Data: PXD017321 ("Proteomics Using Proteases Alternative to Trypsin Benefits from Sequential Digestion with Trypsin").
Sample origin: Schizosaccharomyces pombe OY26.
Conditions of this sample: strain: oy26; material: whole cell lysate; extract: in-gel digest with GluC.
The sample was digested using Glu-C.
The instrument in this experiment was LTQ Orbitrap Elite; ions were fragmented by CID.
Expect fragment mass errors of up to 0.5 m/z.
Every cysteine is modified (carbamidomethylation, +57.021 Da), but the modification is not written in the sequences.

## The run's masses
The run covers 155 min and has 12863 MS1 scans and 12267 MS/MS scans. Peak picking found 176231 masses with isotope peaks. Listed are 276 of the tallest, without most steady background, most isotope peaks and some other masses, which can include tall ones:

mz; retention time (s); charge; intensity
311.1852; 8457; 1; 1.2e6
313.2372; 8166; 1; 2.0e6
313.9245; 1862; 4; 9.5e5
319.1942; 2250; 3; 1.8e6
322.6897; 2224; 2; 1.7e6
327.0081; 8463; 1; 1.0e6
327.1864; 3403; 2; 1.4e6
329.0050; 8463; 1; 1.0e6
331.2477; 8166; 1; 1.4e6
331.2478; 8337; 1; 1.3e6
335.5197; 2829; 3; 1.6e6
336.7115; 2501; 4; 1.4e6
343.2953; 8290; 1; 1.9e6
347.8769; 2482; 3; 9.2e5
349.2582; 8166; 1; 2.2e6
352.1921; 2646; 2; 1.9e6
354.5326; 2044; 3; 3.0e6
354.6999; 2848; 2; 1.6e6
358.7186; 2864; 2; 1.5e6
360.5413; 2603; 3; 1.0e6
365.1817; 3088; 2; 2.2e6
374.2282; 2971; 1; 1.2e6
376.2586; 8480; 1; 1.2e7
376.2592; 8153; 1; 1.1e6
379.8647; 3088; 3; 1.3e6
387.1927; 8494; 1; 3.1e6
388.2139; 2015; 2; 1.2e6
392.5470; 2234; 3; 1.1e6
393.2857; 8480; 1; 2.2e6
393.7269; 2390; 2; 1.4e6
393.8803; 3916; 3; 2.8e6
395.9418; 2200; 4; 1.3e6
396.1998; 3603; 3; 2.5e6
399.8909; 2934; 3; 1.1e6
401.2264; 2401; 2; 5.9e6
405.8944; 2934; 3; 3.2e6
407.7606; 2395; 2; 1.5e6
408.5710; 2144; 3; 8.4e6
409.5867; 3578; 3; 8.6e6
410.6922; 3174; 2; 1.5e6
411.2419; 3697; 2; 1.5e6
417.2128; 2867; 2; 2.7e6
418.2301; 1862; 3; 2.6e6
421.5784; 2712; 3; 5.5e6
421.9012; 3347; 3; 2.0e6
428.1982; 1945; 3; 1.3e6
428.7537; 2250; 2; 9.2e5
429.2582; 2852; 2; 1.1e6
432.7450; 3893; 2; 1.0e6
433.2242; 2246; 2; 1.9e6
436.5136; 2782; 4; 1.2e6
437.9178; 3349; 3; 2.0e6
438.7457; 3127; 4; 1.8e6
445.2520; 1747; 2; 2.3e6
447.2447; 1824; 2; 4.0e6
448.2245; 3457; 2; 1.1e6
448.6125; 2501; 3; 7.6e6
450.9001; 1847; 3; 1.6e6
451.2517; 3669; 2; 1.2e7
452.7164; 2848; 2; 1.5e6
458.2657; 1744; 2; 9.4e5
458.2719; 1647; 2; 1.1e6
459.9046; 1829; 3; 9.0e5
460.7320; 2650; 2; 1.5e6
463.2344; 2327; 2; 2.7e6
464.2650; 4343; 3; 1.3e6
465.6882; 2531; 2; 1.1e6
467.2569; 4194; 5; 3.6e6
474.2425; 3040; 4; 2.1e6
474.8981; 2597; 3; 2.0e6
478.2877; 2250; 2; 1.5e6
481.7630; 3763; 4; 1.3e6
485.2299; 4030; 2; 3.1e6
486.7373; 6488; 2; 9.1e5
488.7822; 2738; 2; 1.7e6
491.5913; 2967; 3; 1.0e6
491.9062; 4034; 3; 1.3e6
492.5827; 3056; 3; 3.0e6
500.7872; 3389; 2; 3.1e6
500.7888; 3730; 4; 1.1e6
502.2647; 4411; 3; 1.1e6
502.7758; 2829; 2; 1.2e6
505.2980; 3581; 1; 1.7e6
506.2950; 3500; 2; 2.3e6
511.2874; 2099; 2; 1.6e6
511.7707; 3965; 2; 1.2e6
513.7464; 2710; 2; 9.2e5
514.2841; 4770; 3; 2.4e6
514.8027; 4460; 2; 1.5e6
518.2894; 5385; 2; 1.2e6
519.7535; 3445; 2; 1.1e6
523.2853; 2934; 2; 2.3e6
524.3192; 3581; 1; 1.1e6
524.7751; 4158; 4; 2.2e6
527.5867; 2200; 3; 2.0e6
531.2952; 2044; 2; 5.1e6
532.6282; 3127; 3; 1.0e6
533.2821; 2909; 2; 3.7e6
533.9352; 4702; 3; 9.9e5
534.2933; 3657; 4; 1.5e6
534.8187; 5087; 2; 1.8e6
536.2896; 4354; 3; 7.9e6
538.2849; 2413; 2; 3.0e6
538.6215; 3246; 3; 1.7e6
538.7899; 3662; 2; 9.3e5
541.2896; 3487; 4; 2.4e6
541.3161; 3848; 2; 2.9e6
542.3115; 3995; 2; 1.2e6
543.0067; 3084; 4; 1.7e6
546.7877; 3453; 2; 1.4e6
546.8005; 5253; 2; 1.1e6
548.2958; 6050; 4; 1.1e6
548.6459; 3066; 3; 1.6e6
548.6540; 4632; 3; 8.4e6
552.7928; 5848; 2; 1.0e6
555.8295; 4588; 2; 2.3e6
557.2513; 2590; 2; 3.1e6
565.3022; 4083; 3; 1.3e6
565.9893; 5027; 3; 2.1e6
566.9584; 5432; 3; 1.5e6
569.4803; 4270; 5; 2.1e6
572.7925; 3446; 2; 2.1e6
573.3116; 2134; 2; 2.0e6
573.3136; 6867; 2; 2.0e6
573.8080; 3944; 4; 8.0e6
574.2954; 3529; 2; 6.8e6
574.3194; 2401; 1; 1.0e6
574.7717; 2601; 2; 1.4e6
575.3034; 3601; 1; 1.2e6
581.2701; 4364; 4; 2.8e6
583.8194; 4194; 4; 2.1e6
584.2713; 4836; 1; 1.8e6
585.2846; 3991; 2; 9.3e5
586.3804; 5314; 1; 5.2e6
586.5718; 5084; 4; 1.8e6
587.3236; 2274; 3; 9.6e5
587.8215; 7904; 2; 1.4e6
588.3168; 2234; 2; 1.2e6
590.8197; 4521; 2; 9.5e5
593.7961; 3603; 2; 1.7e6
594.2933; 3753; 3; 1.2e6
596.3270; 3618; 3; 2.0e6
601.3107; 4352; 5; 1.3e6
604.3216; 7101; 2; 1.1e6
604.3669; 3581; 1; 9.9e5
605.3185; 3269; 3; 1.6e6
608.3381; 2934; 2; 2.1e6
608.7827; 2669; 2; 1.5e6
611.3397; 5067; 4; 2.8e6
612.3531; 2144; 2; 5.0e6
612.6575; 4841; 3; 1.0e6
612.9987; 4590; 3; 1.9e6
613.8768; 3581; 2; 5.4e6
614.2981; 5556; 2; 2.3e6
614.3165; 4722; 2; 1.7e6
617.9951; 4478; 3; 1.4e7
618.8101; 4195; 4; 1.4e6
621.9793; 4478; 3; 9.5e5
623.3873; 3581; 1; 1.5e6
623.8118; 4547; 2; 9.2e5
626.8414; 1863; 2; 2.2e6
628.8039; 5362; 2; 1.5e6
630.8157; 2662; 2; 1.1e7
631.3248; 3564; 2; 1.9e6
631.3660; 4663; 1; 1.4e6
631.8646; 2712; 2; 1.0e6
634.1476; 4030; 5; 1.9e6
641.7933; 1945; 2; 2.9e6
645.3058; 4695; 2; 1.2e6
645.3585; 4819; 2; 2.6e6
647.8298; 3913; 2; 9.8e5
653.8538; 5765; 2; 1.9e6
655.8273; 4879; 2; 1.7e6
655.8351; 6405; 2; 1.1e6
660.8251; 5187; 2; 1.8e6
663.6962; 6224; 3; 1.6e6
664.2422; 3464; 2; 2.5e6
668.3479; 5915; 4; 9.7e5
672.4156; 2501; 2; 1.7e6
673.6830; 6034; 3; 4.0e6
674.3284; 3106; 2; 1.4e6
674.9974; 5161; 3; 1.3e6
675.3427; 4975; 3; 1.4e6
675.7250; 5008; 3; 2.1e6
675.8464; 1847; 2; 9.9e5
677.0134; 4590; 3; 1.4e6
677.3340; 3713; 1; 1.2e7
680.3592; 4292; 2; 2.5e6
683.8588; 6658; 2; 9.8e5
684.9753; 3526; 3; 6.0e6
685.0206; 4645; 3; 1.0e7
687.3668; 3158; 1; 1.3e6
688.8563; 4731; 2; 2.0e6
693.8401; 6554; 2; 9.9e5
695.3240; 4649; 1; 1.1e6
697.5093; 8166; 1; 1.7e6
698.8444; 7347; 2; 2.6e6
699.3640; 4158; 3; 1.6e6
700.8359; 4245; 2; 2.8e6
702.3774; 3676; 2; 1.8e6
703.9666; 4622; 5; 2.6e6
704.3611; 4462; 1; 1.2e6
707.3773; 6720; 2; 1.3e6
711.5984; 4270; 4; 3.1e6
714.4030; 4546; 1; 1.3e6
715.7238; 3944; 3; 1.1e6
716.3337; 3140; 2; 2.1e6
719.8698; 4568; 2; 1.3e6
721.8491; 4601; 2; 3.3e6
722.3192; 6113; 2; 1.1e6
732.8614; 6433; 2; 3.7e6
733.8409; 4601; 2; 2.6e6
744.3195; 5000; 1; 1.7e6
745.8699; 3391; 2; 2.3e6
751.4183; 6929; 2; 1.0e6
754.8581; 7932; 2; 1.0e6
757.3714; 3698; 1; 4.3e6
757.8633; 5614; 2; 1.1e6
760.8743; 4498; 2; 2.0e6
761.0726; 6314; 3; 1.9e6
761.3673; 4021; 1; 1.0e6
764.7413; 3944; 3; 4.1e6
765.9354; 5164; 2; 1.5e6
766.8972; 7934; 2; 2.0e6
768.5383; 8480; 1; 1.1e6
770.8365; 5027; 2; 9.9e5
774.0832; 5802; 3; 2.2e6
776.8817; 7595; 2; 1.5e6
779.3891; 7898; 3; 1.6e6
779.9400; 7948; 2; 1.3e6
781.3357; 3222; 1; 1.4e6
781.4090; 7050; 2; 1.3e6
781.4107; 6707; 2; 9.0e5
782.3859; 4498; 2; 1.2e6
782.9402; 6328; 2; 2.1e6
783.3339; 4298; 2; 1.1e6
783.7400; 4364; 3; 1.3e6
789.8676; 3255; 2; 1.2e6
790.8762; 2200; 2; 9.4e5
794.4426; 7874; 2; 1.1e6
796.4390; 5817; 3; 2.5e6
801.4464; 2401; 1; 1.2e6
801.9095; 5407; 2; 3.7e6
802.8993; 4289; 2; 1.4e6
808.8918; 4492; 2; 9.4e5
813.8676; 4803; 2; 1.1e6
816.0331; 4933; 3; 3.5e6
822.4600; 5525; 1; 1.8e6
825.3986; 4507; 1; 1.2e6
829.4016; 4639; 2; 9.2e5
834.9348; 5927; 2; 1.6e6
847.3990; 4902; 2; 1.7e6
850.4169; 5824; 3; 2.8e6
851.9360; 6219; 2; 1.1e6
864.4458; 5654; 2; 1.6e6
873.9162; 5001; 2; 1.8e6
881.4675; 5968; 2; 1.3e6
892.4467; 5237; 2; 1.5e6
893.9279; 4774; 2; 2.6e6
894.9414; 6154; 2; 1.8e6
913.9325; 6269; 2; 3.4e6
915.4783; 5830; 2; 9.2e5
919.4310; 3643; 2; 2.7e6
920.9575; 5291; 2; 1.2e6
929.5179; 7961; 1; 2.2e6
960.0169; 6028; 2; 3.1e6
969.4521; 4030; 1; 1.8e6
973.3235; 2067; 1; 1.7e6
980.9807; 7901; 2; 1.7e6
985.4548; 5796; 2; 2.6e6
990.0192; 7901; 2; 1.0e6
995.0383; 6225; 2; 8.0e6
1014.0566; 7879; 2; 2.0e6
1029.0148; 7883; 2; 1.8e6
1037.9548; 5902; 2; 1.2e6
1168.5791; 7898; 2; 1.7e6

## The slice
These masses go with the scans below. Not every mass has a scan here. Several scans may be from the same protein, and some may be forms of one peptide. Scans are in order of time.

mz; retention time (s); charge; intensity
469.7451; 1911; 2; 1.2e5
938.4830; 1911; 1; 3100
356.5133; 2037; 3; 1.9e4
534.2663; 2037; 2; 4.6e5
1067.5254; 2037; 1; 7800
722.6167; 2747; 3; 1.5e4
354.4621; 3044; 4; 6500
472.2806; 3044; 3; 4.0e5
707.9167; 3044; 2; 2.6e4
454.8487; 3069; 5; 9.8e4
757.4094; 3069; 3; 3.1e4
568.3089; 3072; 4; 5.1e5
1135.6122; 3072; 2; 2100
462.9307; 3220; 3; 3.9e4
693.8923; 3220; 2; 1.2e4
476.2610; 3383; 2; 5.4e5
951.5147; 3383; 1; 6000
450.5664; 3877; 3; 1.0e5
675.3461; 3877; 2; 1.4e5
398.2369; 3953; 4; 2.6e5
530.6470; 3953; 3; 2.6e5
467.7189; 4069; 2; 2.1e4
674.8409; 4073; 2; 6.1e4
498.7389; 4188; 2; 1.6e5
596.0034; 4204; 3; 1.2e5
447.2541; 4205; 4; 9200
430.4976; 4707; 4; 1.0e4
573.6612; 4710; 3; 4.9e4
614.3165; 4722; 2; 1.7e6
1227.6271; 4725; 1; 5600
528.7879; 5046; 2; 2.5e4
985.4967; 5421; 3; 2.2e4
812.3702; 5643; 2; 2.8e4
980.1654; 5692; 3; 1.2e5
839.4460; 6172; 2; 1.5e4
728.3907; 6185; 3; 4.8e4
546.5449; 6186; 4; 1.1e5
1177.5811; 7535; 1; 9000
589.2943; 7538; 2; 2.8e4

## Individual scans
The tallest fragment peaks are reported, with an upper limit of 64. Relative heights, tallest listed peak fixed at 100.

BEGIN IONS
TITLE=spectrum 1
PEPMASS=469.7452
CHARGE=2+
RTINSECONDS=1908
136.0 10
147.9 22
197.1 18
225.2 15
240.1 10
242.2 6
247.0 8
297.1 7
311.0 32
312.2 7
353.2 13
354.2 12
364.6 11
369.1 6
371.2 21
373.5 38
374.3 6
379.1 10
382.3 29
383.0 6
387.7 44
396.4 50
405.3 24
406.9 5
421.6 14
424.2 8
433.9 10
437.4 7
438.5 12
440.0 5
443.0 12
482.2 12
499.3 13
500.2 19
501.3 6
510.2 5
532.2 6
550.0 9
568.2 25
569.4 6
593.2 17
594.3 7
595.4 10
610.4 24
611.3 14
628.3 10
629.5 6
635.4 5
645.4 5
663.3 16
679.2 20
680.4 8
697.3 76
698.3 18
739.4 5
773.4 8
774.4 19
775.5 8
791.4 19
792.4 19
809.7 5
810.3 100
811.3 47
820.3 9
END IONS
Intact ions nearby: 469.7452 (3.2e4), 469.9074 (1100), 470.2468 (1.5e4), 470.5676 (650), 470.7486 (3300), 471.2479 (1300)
Top candidate: KLEKEYE (99%)
Source protein: Heat shock protein 90 homolog (swo1, P41887)
Fragment assignments:
ion	m/z
immonium Y	136.0
y1	147.9
b2	242.2
y2	311.0
b3-H2O	353.2
b3	371.2
b6++	396.4
b4-NH3	482.2
b4	499.3
y4	568.2
b5-H2O	610.4
b5	628.3
y5-H2O	679.2
y5-H2O isotope	680.4
y5	697.3
y5 isotope	698.3
b6-H2O	773.4
b6-NH3	774.4
b6-NH3 isotope	775.5
b6	791.4
y6-H2O	792.4
y6	810.3
y6 isotope	811.3

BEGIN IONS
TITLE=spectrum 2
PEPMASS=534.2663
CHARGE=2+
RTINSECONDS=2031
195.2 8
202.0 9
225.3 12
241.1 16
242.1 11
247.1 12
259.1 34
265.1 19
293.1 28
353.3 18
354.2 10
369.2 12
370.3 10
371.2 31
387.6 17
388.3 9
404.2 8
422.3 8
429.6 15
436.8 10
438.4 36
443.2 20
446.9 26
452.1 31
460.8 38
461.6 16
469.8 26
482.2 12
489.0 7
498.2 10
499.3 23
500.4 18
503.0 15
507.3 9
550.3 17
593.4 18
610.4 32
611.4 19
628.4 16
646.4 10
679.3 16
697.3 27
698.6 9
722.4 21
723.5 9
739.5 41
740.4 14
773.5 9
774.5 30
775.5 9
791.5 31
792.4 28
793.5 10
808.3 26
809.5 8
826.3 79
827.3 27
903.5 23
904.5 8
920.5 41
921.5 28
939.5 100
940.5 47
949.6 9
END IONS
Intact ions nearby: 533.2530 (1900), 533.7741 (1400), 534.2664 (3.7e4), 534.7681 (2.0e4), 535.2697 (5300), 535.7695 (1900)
Against scan 1, this peptide measures about 129.04 Da heavier. The peaks in common include that scan's b3, b4, b5 and b6. Moved by the same mass, divided by the ion's charge: scan 1's b6++ to 460.8 (b7++ here), y4 to 697.3 (y5 here), y5 to 826.3 (y6 here), y6 to 939.5 (y7 here).
Top candidate: KLEKEYEE (99%)
Source protein: Heat shock protein 90 homolog (swo1, P41887)
Fragment assignments:
ion	m/z
y2-H2O	259.1
b3-H2O	353.3
b3	371.2
y3-H2O	422.3
b7++	460.8
b4	499.3
b5-H2O	610.4
b5	628.4
y5-H2O	679.3
y5	697.3
b6-H2O	773.5
b6	791.5
y6-H2O	808.3
y6	826.3
y6 isotope	827.3
b7	920.5
b7 isotope	921.5
y7	939.5
y7 isotope	940.5

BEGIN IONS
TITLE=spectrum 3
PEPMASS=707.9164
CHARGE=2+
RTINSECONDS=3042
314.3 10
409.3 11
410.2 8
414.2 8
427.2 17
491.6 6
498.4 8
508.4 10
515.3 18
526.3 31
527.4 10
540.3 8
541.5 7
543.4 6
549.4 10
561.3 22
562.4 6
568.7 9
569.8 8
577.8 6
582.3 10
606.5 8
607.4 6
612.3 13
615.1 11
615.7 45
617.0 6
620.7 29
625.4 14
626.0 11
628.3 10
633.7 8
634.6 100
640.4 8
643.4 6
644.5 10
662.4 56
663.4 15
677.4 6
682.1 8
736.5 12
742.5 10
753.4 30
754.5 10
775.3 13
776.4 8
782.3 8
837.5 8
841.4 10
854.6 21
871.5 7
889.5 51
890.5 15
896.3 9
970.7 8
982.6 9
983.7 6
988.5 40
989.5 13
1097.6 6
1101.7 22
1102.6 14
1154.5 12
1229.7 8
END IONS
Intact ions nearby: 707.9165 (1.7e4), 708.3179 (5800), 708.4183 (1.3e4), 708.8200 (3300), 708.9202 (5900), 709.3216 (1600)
Top candidate: GKKLVNITKDGLE (99%)
Source protein: Heat shock protein 90 homolog (swo1, P41887)
Fragment assignments:
ion	m/z
b3	314.3
b4-H2O	409.3
b4	427.2
a5	498.4
b5-H2O	508.4
b5	526.3
b5 isotope	527.4
y5-H2O	543.4
b10++	549.4
y5	561.3
y5 isotope	562.4
b11++	577.8
y11++	615.7
b12++	634.6
b6	640.4
y6	662.4
y6 isotope	663.4
b7-NH3	736.5
b7	753.4
b7 isotope	754.5
y7	775.3
y7 isotope	776.4
b8-NH3	837.5
b8	854.6
y8-H2O	871.5
y8	889.5
y8 isotope	890.5
b9	982.6
b9 isotope	983.7
y9	988.5
y9 isotope	989.5
b10	1097.6
y10	1101.7
y10 isotope	1102.6
b11	1154.5
y11	1229.7

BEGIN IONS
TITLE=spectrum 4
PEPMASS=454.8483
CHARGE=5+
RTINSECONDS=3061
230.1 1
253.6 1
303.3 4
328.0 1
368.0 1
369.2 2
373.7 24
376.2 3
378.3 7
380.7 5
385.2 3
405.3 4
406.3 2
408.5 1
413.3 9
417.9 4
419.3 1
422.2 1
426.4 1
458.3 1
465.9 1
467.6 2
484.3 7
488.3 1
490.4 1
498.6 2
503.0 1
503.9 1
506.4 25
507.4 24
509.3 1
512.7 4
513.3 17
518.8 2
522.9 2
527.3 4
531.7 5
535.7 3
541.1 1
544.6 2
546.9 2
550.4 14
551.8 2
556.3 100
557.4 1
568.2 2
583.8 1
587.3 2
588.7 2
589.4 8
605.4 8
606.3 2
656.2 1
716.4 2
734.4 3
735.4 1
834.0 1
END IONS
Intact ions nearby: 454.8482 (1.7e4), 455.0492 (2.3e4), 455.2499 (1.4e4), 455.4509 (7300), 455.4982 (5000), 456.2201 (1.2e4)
Top candidate: LNKTKPIWTRNPSEVTKEE (90%)
Source protein: Heat shock protein 90 homolog (swo1, P41887)
Fragment assignments:
ion	m/z
y5++	303.3
y3	405.3
y4	506.4
b13+++	513.3
b14+++	556.3
y5-H2O	587.3
b15+++	589.4
y5	605.4
y5 isotope	606.3
y6	734.4
y6 isotope	735.4

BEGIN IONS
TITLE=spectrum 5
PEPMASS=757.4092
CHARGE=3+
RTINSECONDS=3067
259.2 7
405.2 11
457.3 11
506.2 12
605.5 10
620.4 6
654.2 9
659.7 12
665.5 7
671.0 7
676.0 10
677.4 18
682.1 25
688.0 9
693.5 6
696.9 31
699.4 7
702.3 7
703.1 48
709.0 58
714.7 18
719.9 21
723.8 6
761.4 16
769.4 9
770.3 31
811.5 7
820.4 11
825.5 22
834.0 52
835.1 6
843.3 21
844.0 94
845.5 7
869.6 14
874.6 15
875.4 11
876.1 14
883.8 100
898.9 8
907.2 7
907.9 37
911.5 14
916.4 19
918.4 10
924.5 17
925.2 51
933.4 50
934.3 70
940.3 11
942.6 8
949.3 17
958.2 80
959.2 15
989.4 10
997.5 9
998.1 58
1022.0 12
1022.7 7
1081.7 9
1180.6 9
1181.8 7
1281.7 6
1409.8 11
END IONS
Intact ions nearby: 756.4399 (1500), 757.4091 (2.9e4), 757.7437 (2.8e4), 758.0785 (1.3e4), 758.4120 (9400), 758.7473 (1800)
Top candidate: LNKTKPIWTRNPSEVTKEE (99%)
Source protein: Heat shock protein 90 homolog (swo1, P41887)
Fragment assignments:
ion	m/z
y2-H2O	259.2
y3	405.2
b4	457.3
y4	506.2
y15+++ or y5	605.5
b11++	677.4
y17+++	682.1
y18+++	719.9
b13++	769.4
y14++	843.3
y15++	907.9
y8	918.4
b16-H2O++	924.5
b16++	933.4
y16++	958.2
b17++	997.5
y17++	1022.0

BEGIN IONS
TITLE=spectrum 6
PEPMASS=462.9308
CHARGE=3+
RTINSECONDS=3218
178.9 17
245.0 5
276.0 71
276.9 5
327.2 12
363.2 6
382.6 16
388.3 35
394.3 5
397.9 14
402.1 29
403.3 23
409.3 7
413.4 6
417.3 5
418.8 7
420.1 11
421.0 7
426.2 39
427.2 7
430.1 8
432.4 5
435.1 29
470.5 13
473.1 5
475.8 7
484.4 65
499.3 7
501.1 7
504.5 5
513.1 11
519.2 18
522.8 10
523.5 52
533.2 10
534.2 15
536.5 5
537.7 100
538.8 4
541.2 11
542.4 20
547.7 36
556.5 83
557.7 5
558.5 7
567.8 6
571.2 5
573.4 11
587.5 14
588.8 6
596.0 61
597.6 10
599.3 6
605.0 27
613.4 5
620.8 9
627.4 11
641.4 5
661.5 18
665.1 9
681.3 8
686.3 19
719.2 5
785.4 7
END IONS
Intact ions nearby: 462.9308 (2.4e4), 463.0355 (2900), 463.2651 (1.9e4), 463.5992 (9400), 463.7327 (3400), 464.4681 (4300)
Top candidate: KVVVSNKIVGSPC (99%)
Source protein: Heat shock protein 90 homolog (swo1, P41887)
Fragment assignments:
ion	m/z
y1	178.9
y2	276.0
b3	327.2
y4	420.1
b4	426.2
b4 isotope	427.2
b9++	484.4
y5-H2O	501.1
b10++	513.1
y5	519.2
b11++	556.5
b12-H2O++	596.0
b12++	605.0
y12-H2O++	620.8
b6	627.4

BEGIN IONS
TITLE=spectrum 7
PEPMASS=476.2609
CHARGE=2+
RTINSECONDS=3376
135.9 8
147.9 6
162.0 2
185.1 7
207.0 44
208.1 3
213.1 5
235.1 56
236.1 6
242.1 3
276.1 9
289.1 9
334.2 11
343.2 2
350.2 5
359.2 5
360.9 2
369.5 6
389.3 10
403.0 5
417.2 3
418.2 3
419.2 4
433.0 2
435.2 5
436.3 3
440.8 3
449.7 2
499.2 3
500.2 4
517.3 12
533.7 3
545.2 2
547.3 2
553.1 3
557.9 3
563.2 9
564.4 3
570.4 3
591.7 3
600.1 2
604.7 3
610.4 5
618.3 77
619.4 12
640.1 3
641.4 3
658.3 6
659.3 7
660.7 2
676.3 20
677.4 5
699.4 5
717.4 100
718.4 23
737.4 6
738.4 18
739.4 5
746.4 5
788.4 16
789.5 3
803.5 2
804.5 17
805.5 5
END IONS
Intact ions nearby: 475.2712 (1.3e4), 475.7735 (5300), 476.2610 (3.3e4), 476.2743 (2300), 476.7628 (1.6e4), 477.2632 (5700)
Top candidate: YAVTQLKE (99%)
Source protein: Heat shock protein 90 homolog (swo1, P41887)
Fragment assignments:
ion	m/z
y1	147.9
a2	207.0
b2	235.1
y2	276.1
b3	334.2
y3	389.3
b4-H2O	417.2
b4	435.2
y4	517.3
b5-H2O	545.2
b5	563.2
b5 isotope	564.4
y5	618.3
y5 isotope	619.4
b6-H2O	658.3
b6-NH3	659.3
b6	676.3
b6 isotope	677.4
y6-H2O	699.4
y6	717.4
y6 isotope	718.4
y7	788.4
y7 isotope	789.5
b7	804.5
b7 isotope	805.5

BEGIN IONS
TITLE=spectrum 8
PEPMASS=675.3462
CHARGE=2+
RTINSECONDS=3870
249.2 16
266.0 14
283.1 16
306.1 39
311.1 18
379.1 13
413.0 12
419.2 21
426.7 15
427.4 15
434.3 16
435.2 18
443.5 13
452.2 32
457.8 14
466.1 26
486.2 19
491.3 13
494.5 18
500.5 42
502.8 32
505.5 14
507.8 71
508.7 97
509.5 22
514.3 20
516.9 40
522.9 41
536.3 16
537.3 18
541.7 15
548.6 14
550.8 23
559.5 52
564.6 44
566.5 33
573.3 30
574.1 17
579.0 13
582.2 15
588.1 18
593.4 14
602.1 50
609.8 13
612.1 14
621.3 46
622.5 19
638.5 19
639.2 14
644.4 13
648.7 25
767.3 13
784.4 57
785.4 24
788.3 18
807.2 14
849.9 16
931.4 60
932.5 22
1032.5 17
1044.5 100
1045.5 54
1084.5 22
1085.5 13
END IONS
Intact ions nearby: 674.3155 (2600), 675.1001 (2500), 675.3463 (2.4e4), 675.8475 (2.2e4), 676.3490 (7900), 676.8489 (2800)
Top candidate: HQKNIYFITGE (99%)
Source protein: Heat shock protein 90 homolog (swo1, P41887)
Fragment assignments:
ion	m/z
b2	266.0
y3	306.1
y4	419.2
b8++	522.9
b5	621.3
b5 isotope	622.5
b6-NH3	767.3
b6	784.4
b6 isotope	785.4
b7	931.4
b7 isotope	932.5
b8	1044.5
b8 isotope	1045.5
y9	1084.5
y9 isotope	1085.5

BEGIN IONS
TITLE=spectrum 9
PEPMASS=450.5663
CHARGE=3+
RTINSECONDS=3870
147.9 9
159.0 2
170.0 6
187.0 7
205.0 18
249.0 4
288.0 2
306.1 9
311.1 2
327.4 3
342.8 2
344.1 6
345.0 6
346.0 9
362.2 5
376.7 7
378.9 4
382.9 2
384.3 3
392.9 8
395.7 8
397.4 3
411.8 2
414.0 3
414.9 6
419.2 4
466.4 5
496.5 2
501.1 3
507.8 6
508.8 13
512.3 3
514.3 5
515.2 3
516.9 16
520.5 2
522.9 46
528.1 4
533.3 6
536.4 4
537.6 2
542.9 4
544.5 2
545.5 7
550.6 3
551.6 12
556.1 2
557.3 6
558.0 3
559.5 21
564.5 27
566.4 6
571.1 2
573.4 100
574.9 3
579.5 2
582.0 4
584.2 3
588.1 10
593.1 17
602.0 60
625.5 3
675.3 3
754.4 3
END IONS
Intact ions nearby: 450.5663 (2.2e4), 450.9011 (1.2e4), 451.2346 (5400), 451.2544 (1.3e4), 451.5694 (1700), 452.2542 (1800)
Same neutral mass as scan 8, at another charge and at about the same time. The peaks in common include that scan's b8++, y3 and y4.
Top candidate: HQKNIYFITGE (99%)
Source protein: Heat shock protein 90 homolog (swo1, P41887)
Fragment assignments:
ion	m/z
y1	147.9
y2	205.0
y3	306.1
y4	419.2
b8++	522.9
b9-H2O++	564.5
b9++	573.4
b10-H2O++	593.1
b10++	602.0

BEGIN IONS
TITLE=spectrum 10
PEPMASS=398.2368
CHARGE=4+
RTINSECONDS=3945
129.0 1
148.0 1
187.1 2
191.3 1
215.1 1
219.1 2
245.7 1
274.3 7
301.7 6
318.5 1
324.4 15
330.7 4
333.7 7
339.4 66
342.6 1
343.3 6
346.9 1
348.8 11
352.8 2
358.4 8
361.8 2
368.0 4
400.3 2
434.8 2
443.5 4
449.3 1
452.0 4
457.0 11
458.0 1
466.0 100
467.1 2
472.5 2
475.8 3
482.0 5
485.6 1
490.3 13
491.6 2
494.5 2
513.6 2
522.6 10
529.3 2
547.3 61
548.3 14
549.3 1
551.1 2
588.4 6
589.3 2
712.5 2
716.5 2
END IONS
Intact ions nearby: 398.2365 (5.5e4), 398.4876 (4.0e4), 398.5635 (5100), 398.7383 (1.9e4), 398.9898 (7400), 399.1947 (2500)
Top candidate: FAKQLKTILGDKVE (99%)
Source protein: Heat shock protein 90 homolog (swo1, P41887)
Fragment assignments:
ion	m/z
y5++	274.3
y6++	330.7
b9+++	348.8
b8-H2O++	457.0
b8++	466.0
y4	490.3
b9++	522.6
y5-H2O	529.3
y5	547.3
y5 isotope	548.3
b5	588.4
b5 isotope	589.3

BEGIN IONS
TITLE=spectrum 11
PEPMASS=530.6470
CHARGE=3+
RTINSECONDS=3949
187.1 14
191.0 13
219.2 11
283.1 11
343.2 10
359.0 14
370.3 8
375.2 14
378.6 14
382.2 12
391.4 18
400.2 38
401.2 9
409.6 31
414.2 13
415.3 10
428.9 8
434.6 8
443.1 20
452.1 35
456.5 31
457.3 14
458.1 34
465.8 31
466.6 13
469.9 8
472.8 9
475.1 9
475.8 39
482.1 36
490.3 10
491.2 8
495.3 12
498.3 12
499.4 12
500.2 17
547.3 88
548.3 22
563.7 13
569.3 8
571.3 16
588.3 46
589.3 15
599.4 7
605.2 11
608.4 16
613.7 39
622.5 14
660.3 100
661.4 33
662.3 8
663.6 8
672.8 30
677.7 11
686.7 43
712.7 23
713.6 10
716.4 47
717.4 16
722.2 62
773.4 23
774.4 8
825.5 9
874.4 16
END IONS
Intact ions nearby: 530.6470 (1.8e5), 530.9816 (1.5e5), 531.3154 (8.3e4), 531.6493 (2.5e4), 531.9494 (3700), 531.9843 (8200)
The same neutral mass as scan 10, in a different charge state and at about the same time. Recurring here: scan 10's b5, b8++, y4 and y5.
Top candidate: FAKQLKTILGDKVE (99%)
Source protein: Heat shock protein 90 homolog (swo1, P41887)
Fragment assignments:
ion	m/z
a2	191.0
b2	219.2
y3	375.2
y12+++	458.1
b8++	465.8
y4	490.3
y5	547.3
y5 isotope	548.3
b5-NH3	571.3
b5	588.3
b5 isotope	589.3
b11-H2O++	599.4
b11++	608.4
y11++	622.5
y6	660.3
y6 isotope	661.4
b12-H2O++	663.6
b12++	672.8
y12++	686.7
b6	716.4
b6 isotope	717.4
b13++ or y13++	722.2
y7	773.4
y7 isotope	774.4
y8	874.4

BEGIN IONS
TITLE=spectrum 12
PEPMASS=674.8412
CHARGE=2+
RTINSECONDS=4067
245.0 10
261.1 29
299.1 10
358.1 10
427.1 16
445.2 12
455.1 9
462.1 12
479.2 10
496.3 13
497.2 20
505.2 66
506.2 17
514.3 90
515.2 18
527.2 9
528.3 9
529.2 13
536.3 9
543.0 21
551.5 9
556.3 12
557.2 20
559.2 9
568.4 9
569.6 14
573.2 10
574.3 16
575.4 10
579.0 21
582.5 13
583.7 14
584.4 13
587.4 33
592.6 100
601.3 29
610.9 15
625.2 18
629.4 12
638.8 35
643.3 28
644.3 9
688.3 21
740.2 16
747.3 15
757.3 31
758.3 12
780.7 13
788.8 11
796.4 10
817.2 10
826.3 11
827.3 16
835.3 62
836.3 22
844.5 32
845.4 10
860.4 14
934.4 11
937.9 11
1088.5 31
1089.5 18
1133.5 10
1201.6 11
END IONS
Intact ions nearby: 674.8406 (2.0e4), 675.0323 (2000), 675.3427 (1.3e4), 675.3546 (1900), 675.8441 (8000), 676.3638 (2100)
Top candidate: SKQAVENSPFLE (99%)
Source protein: Heat shock protein 90 homolog (swo1, P41887)
Fragment assignments:
ion	m/z
y2	261.1
b5-H2O	496.3
b5-NH3	497.2
y4	505.2
y4 isotope	506.2
b5	514.3
b5 isotope	515.2
y5-H2O	574.3
b6-H2O	625.2
b6	643.3
b6 isotope	644.3
y6-H2O	688.3
b7-NH3	740.2
b7	757.3
b7 isotope	758.3
b8-H2O	826.3
b8-NH3	827.3
y7	835.3
y7 isotope	836.3
b8	844.5
b8 isotope	845.4
y8	934.4
b10	1088.5
b10 isotope	1089.5
y10	1133.5
b11	1201.6

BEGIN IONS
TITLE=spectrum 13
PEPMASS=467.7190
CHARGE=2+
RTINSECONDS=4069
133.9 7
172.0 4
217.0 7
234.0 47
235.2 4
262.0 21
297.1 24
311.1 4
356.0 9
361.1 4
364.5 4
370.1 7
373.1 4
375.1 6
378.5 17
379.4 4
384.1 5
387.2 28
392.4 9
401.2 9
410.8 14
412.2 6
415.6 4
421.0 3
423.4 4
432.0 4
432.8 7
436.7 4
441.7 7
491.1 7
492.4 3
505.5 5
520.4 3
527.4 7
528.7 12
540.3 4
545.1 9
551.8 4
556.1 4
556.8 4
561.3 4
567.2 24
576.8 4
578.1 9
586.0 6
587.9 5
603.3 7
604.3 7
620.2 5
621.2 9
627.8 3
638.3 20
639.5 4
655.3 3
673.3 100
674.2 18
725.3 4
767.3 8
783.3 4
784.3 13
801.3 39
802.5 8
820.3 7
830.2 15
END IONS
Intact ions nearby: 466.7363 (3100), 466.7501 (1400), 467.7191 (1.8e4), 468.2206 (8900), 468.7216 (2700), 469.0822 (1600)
Top candidate: NFKTFYD (99%)
Source protein: Heat shock protein 90 homolog (swo1, P41887)
Fragment assignments:
ion	m/z
y1	133.9
a2	234.0
b2	262.0
y2	297.1
b3-NH3	373.1
b6++	401.2
y6++	410.8
b4	491.1
y4	545.1
b5-H2O	620.2
b5-NH3	621.2
b5	638.3
b5 isotope	639.5
y5-H2O	655.3
y5	673.3
y5 isotope	674.2
b6-H2O	783.3
b6-NH3	784.3
b6	801.3
b6 isotope	802.5
y6	820.3

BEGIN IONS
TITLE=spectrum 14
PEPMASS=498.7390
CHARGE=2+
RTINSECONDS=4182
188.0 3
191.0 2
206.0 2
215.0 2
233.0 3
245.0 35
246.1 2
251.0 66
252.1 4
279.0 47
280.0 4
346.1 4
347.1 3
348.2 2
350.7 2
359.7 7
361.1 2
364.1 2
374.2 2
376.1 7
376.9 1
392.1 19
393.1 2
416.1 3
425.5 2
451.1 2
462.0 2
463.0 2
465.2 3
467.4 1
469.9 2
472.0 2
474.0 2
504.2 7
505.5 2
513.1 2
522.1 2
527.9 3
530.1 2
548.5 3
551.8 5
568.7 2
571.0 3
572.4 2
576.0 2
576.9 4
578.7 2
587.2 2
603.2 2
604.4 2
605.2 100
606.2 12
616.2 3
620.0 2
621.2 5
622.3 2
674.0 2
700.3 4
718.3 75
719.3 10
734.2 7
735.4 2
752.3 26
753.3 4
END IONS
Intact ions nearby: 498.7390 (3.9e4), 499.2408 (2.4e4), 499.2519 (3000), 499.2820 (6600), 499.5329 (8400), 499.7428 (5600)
Top candidate: DYITKMPE (99%)
Source protein: Heat shock protein 90 homolog (swo1, P41887)
Fragment assignments:
ion	m/z
y2	245.0
a2	251.0
b2	279.0
a3	364.1
b3-H2O	374.2
y3	376.1
y3 isotope	376.9
b3	392.1
b3 isotope	393.1
y4	504.2
y5-H2O	587.2
b5-H2O	603.2
y5	605.2
y5 isotope	606.2
b5	621.2
b5 isotope	622.3
y6-H2O	700.3
y6	718.3
y6 isotope	719.3
b6-H2O	734.2
b6-H2O isotope	735.4
b6	752.3
b6 isotope	753.3

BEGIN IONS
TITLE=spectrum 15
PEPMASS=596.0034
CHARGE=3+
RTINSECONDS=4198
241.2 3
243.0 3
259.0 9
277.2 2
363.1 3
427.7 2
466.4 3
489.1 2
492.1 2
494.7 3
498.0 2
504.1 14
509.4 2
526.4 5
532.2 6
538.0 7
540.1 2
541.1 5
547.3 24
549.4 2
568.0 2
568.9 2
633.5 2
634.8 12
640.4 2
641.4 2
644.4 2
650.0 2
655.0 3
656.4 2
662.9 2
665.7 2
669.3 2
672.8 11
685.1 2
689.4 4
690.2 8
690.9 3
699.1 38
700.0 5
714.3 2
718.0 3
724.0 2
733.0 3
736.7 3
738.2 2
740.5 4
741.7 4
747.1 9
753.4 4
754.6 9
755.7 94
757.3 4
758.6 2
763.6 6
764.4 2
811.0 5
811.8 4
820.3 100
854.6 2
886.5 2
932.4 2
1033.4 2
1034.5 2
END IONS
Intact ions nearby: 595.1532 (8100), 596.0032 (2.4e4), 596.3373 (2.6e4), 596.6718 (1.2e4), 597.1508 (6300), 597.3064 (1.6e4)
Compared with scan 3, this peptide measures about 371.17 Da heavier. Shared peaks include scan 3's b5, b6, b7, b8, b10++ and b12++. Moved by the same mass: scan 3's y6 to 1033.4 (y9 here).
Top candidate: GKKLVNITKDGLELEE (99%)
Source protein: Heat shock protein 90 homolog (swo1, P41887)
Fragment assignments:
ion	m/z
y2-H2O	259.0
y2	277.2
b14+++	504.1
b5	526.4
b15+++	547.3
b10++	549.4
b12++	634.8
b6	640.4
y6	689.4
b13++	699.1
b7	753.4
b14++	755.7
b15++	820.3
b8	854.6
y9	1033.4
y9 isotope	1034.5

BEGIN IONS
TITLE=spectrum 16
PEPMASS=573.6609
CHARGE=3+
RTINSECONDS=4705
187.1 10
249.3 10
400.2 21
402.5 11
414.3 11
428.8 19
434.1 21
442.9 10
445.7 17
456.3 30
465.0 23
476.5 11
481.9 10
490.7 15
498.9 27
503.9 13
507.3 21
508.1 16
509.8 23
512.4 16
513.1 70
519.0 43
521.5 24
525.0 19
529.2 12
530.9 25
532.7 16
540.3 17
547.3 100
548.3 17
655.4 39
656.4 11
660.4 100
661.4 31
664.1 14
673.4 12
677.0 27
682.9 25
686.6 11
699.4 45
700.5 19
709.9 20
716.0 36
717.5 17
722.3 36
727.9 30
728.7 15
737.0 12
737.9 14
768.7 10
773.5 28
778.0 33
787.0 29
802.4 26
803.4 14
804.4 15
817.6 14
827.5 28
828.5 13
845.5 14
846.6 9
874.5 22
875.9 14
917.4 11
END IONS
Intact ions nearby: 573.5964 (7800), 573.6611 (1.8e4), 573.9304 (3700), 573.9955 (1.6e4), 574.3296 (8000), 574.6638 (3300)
Compared with scan 11, this peptide measures about 129.04 Da heavier. Shared peaks include that scan's y5, y6, y7, y8 and y12++. Shifted by that mass, divided by the ion's charge: that scan's b5 to 717.5 (b6 here), b6 to 845.5 (b7 here), b12++ to 737.0 (b13++ here).
Top candidate: EFAKQLKTILGDKVE (99%)
Source protein: Heat shock protein 90 homolog (swo1, P41887)
Fragment assignments:
ion	m/z
y5	547.3
y5 isotope	548.3
y6	660.4
y6 isotope	661.4
y12++	686.6
b6-H2O	699.4
b6-H2O isotope	700.5
b6	717.5
y13++	722.3
b13++	737.0
y7	773.5
b7	845.5
b7 isotope	846.6
y8	874.5

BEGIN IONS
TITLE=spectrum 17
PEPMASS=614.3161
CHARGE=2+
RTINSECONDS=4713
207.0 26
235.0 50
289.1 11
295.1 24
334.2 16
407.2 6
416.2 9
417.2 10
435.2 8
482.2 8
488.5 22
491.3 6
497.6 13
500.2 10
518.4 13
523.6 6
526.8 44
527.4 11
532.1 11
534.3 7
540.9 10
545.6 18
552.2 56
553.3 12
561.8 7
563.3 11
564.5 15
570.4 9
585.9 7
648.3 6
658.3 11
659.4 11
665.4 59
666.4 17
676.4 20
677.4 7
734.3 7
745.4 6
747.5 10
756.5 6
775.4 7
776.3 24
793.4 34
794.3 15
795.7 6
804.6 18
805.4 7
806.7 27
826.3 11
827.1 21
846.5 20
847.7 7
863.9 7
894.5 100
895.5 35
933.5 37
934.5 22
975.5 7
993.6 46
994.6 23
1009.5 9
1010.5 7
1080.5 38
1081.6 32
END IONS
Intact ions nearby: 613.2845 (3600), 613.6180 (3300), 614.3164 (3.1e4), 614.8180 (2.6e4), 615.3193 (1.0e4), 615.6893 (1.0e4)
Against scan 7, the neutral mass is about 276.11 Da heavier. Recurring here: scan 7's b2, b3, b4, b5, b6 and b7. Moved by the same mass: that scan's y2 to 552.2 (y4 here), y3 to 665.4 (y5 here), y4 to 793.4 (y6 here), y5 to 894.5 (y7 here), y6 to 993.6 (y8 here).
Top candidate: YAVTQLKEFE (99%)
Source protein: Heat shock protein 90 homolog (swo1, P41887)
Fragment assignments:
ion	m/z
a2	207.0
b2	235.0
y2	295.1
b3	334.2
a4	407.2
b4-H2O	417.2
b4	435.2
y4-H2O	534.3
b9++	540.9
y4	552.2
y4 isotope	553.3
b5	563.3
b6-H2O	658.3
y5	665.4
y5 isotope	666.4
b6	676.4
b6 isotope	677.4
y6-H2O	775.4
y6-NH3	776.3
y6	793.4
y6 isotope	794.3
b7	804.6
b7 isotope	805.4
y7	894.5
y7 isotope	895.5
b8	933.5
b8 isotope	934.5
y8-H2O	975.5
y8	993.6
y8 isotope	994.6
b9	1080.5
b9 isotope	1081.6

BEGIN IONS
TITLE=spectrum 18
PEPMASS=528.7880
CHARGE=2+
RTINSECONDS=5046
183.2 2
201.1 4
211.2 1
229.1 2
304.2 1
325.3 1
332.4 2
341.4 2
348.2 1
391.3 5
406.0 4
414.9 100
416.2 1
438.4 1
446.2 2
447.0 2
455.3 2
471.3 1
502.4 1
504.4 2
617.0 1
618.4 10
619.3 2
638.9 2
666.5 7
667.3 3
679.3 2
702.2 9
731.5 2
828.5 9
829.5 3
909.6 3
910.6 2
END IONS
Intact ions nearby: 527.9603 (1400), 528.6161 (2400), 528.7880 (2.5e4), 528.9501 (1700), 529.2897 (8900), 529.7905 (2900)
Top candidate: DLPLNLSRE (99%)
Source protein: Heat shock protein 90 homolog (swo1, P41887)
Fragment assignments:
ion	m/z
a2	201.1
b2	229.1
y3	391.3
y7-H2O++	406.0
y7++	414.9
y4	504.4
y5	618.4
y5 isotope	619.3
b6	666.5
b6 isotope	667.3
y7	828.5
y7 isotope	829.5
b8	909.6
b8 isotope	910.6

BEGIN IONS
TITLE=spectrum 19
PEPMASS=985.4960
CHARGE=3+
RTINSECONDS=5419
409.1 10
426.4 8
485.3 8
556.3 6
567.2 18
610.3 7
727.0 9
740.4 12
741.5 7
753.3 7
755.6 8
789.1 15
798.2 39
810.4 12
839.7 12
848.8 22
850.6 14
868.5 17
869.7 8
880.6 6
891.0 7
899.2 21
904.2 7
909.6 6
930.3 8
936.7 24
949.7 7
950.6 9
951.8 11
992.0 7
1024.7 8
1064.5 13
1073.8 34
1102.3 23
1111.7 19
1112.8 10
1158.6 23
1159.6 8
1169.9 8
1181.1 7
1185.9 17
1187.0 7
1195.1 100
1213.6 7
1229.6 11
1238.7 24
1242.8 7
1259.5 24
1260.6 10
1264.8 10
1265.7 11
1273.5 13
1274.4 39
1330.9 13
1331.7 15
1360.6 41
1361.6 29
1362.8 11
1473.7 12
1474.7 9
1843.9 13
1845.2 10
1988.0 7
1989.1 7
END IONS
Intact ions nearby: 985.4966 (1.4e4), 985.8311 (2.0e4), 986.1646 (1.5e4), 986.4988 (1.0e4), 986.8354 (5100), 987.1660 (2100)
Compared with scan 6, this peptide measures about 1567.70 Da heavier. Recurring here: that scan's b4 and b11++. Moved by the same mass: that scan's y2 to 1843.9 (y16 here), y4 to 1988.0 (y18 here).
Top candidate: KVVVSNKIVGSPCLLTTGQYGWSANM[Oxidation]E (99%)
Source protein: Heat shock protein 90 homolog (swo1, P41887)
Fragment assignments:
ion	m/z
y3	409.1
b4	426.4
a5	485.3
b11++	556.3
y5	567.2
b6-NH3	610.3
y6	753.3
b7	755.6
b15-H2O++	789.1
b15++	798.2
y7	810.4
b16-H2O++	839.7
b16++	848.8
b8-H2O	850.6
b8	868.5
b17++	899.2
b26+++	936.7
b9-H2O	949.7
b9-NH3	950.6
b19++	992.0
b10	1024.7
b11	1111.7
b11 isotope	1112.8
y10	1158.6
y10 isotope	1159.6
b22-H2O++	1185.9
b22++	1195.1
b23-NH3++ or b23-H2O++	1229.6
y11	1259.5
y11 isotope	1260.6
b24-H2O++	1264.8
b24++	1273.5
b25++	1330.9
y12	1360.6
y12 isotope	1361.6
y13	1473.7
y13 isotope	1474.7
y16	1843.9
y18	1988.0
y18 isotope	1989.1

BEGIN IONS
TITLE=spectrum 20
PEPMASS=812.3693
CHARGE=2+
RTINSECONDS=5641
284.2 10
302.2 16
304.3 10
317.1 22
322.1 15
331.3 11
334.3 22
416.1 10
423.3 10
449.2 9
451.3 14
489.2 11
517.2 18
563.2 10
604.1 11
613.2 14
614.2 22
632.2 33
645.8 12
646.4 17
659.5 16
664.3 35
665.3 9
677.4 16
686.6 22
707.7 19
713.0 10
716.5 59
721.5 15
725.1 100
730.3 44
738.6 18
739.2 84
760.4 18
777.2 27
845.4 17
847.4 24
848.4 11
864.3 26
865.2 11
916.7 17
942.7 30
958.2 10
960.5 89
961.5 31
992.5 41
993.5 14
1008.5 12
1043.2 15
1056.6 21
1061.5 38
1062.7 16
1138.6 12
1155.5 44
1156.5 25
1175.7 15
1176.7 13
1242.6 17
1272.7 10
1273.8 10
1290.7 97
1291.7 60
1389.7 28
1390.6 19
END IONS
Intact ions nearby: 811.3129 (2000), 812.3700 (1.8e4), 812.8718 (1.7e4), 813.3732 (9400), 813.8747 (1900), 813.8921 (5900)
Top candidate: YASFYKSLTNDWE (99%)
Source protein: Heat shock protein 90 homolog (swo1, P41887)
Fragment assignments:
ion	m/z
b3	322.1
y2	334.3
y3	449.2
b4-H2O	451.3
y4	563.2
b5-H2O	614.2
b5	632.2
y5	664.3
y5 isotope	665.3
b6	760.4
y6	777.2
b7	847.4
b7 isotope	848.4
y7	864.3
y7 isotope	865.2
b8	960.5
b8 isotope	961.5
y8	992.5
y8 isotope	993.5
b9	1061.5
y9	1155.5
y9 isotope	1156.5
b10	1175.7
b10 isotope	1176.7
b11-H2O	1272.7
b11-H2O isotope	1273.8
b11	1290.7
b11 isotope	1291.7
y11	1389.7
y11 isotope	1390.6

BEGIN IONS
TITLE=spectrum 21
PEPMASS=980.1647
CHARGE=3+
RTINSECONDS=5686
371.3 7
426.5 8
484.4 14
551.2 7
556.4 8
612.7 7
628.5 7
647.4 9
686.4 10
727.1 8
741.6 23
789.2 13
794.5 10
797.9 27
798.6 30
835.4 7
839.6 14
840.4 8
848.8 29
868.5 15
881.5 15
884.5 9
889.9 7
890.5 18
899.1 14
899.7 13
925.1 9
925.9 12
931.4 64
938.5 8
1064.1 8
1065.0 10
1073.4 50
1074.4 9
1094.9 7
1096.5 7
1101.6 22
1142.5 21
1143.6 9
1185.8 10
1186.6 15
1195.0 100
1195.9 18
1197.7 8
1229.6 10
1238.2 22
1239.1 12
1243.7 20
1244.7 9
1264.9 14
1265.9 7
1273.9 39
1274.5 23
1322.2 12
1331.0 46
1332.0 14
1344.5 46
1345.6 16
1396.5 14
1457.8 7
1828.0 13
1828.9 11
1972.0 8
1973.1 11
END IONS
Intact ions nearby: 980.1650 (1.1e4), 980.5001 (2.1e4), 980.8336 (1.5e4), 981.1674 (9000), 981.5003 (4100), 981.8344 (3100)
Against scan 19, the neutral mass is about 15.99 Da lighter. Shared peaks include scan 19's b8, b11++, b15++, b16++, b17++, b22++, b24++ and b25++. Shifted by that mass, divided by the ion's charge: scan 19's b26+++ to 931.4, y5 to 551.2, y7 to 794.5, y10 to 1142.5, y11 to 1243.7.
Top candidate: KVVVSNKIVGSPCLLTTGQYGWSANME (99%)
Source protein: Heat shock protein 90 homolog (swo1, P41887)
Fragment assignments:
ion	m/z
b4	426.5
b9++	484.4
y5	551.2
b11++	556.4
b14++	741.6
b15-H2O++	789.2
y7	794.5
b15++	797.9
b16-H2O++	839.6
b16++	848.8
b8	868.5
b17-H2O++	889.9
b17++	899.1
b26+++	931.4
b20-H2O++	1064.1
b20++	1073.4
b21++	1101.6
y10	1142.5
y10 isotope	1143.6
b22-H2O++	1185.8
b22++	1195.0
b23++	1238.2
y11	1243.7
y11 isotope	1244.7
b24-H2O++	1264.9
b24++	1273.9
b25-NH3++ or b25-H2O++	1322.2
b25++	1331.0
y12	1344.5
y12 isotope	1345.6
b26++	1396.5
y13	1457.8
y16	1828.0
y16 isotope	1828.9
y18	1972.0
y18 isotope	1973.1

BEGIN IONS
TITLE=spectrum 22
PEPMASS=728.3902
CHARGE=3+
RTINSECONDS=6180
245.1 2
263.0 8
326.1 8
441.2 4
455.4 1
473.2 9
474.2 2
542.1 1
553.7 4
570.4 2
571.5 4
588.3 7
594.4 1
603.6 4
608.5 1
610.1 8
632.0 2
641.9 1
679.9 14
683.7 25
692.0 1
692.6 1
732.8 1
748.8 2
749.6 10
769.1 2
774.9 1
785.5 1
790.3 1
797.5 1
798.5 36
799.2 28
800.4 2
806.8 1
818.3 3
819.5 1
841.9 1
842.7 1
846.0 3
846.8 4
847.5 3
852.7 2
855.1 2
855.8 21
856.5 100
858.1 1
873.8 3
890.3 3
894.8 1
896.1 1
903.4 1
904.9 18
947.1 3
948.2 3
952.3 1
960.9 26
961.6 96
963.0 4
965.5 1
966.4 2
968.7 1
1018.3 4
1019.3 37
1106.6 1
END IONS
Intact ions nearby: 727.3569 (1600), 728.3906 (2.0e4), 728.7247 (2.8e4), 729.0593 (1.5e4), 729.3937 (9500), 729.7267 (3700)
Top candidate: IFRAKKFDVLFMVDPIDE (99%)
Source protein: Heat shock protein 90 homolog (swo1, P41887)
Fragment assignments:
ion	m/z
y2	263.0
y4	473.2
y4 isotope	474.2
y5	588.3
b10++	610.1
b11++	683.7
b12++	748.8
b13++	798.5
y7	818.3
b14++	856.5
b15++	904.9
b16++	960.9

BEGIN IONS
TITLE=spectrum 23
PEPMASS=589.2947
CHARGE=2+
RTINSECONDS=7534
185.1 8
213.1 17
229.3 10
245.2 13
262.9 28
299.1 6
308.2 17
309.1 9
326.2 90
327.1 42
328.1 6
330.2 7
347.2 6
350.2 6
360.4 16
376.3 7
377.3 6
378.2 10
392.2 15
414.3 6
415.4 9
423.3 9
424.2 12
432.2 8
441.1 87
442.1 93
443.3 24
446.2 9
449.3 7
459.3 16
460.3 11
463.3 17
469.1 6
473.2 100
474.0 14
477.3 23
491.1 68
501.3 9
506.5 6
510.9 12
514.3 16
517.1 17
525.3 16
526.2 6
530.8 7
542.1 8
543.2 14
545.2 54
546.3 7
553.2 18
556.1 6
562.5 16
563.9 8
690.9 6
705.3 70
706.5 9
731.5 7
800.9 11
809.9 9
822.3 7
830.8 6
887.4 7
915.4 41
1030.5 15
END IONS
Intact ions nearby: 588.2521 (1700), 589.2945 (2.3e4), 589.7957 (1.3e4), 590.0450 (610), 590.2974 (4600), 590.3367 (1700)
Top candidate: VLFMVDPIDE (99%)
Source protein: Heat shock protein 90 homolog (swo1, P41887)
Fragment assignments:
ion	m/z
a2	185.1
b2	213.1
y2	262.9
y3	376.3
a4	463.3
y4	473.2
y4 isotope	474.0
b4	491.1
b6	705.3
b6 isotope	706.5
a8	887.4
b8	915.4
b9	1030.5

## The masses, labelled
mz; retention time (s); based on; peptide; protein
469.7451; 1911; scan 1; KLEKEYE; swo1
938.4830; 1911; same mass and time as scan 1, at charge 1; KLEKEYE; swo1
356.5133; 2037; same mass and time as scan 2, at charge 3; KLEKEYEE; swo1
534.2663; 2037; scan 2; KLEKEYEE; swo1
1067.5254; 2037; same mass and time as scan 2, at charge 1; KLEKEYEE; swo1
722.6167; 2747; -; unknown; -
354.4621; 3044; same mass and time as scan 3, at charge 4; GKKLVNITKDGLE; swo1
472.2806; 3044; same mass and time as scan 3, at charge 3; GKKLVNITKDGLE; swo1
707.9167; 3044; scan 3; GKKLVNITKDGLE; swo1
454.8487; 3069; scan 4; LNKTKPIWTRNPSEVTKEE; swo1
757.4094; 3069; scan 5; LNKTKPIWTRNPSEVTKEE; swo1
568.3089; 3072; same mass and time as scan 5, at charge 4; LNKTKPIWTRNPSEVTKEE; swo1
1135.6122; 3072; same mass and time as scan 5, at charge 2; LNKTKPIWTRNPSEVTKEE; swo1
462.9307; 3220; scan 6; KVVVSNKIVGSPC; swo1
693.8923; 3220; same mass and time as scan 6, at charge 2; KVVVSNKIVGSPC; swo1
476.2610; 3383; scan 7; YAVTQLKE; swo1
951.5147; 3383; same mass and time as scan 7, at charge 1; YAVTQLKE; swo1
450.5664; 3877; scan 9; HQKNIYFITGE; swo1
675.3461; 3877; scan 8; HQKNIYFITGE; swo1
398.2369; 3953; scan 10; FAKQLKTILGDKVE; swo1
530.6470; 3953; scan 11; FAKQLKTILGDKVE; swo1
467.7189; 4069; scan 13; NFKTFYD; swo1
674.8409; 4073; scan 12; SKQAVENSPFLE; swo1
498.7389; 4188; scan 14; DYITKMPE; swo1
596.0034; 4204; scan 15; GKKLVNITKDGLELEE; swo1
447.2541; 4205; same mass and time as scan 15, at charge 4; GKKLVNITKDGLELEE; swo1
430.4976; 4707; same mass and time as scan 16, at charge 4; EFAKQLKTILGDKVE; swo1
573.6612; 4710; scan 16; EFAKQLKTILGDKVE; swo1
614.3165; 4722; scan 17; YAVTQLKEFE; swo1
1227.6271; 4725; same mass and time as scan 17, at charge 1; YAVTQLKEFE; swo1
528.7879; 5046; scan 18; DLPLNLSRE; swo1
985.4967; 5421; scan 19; KVVVSNKIVGSPCLLTTGQYGWSANM[Oxidation]E; swo1
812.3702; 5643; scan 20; YASFYKSLTNDWE; swo1
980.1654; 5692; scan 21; KVVVSNKIVGSPCLLTTGQYGWSANME; swo1
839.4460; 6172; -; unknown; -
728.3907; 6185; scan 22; IFRAKKFDVLFMVDPIDE; swo1
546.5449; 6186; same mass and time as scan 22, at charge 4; IFRAKKFDVLFMVDPIDE; swo1
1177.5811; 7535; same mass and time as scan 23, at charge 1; VLFMVDPIDE; swo1
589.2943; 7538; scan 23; VLFMVDPIDE; swo1

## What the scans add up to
- Scans 1, 2, 3, 4, 5, 6, 7, 8, 9, 10, 11, 12, 13, 14, 15, 16, 17, 18, 19, 20, 21, 22 and 23: 19 peptides of Heat shock protein 90 homolog (swo1, P41887). These scans cover residues 265-296, 368-376, 408-414, 454-528 and 538-586 of its 704 residues.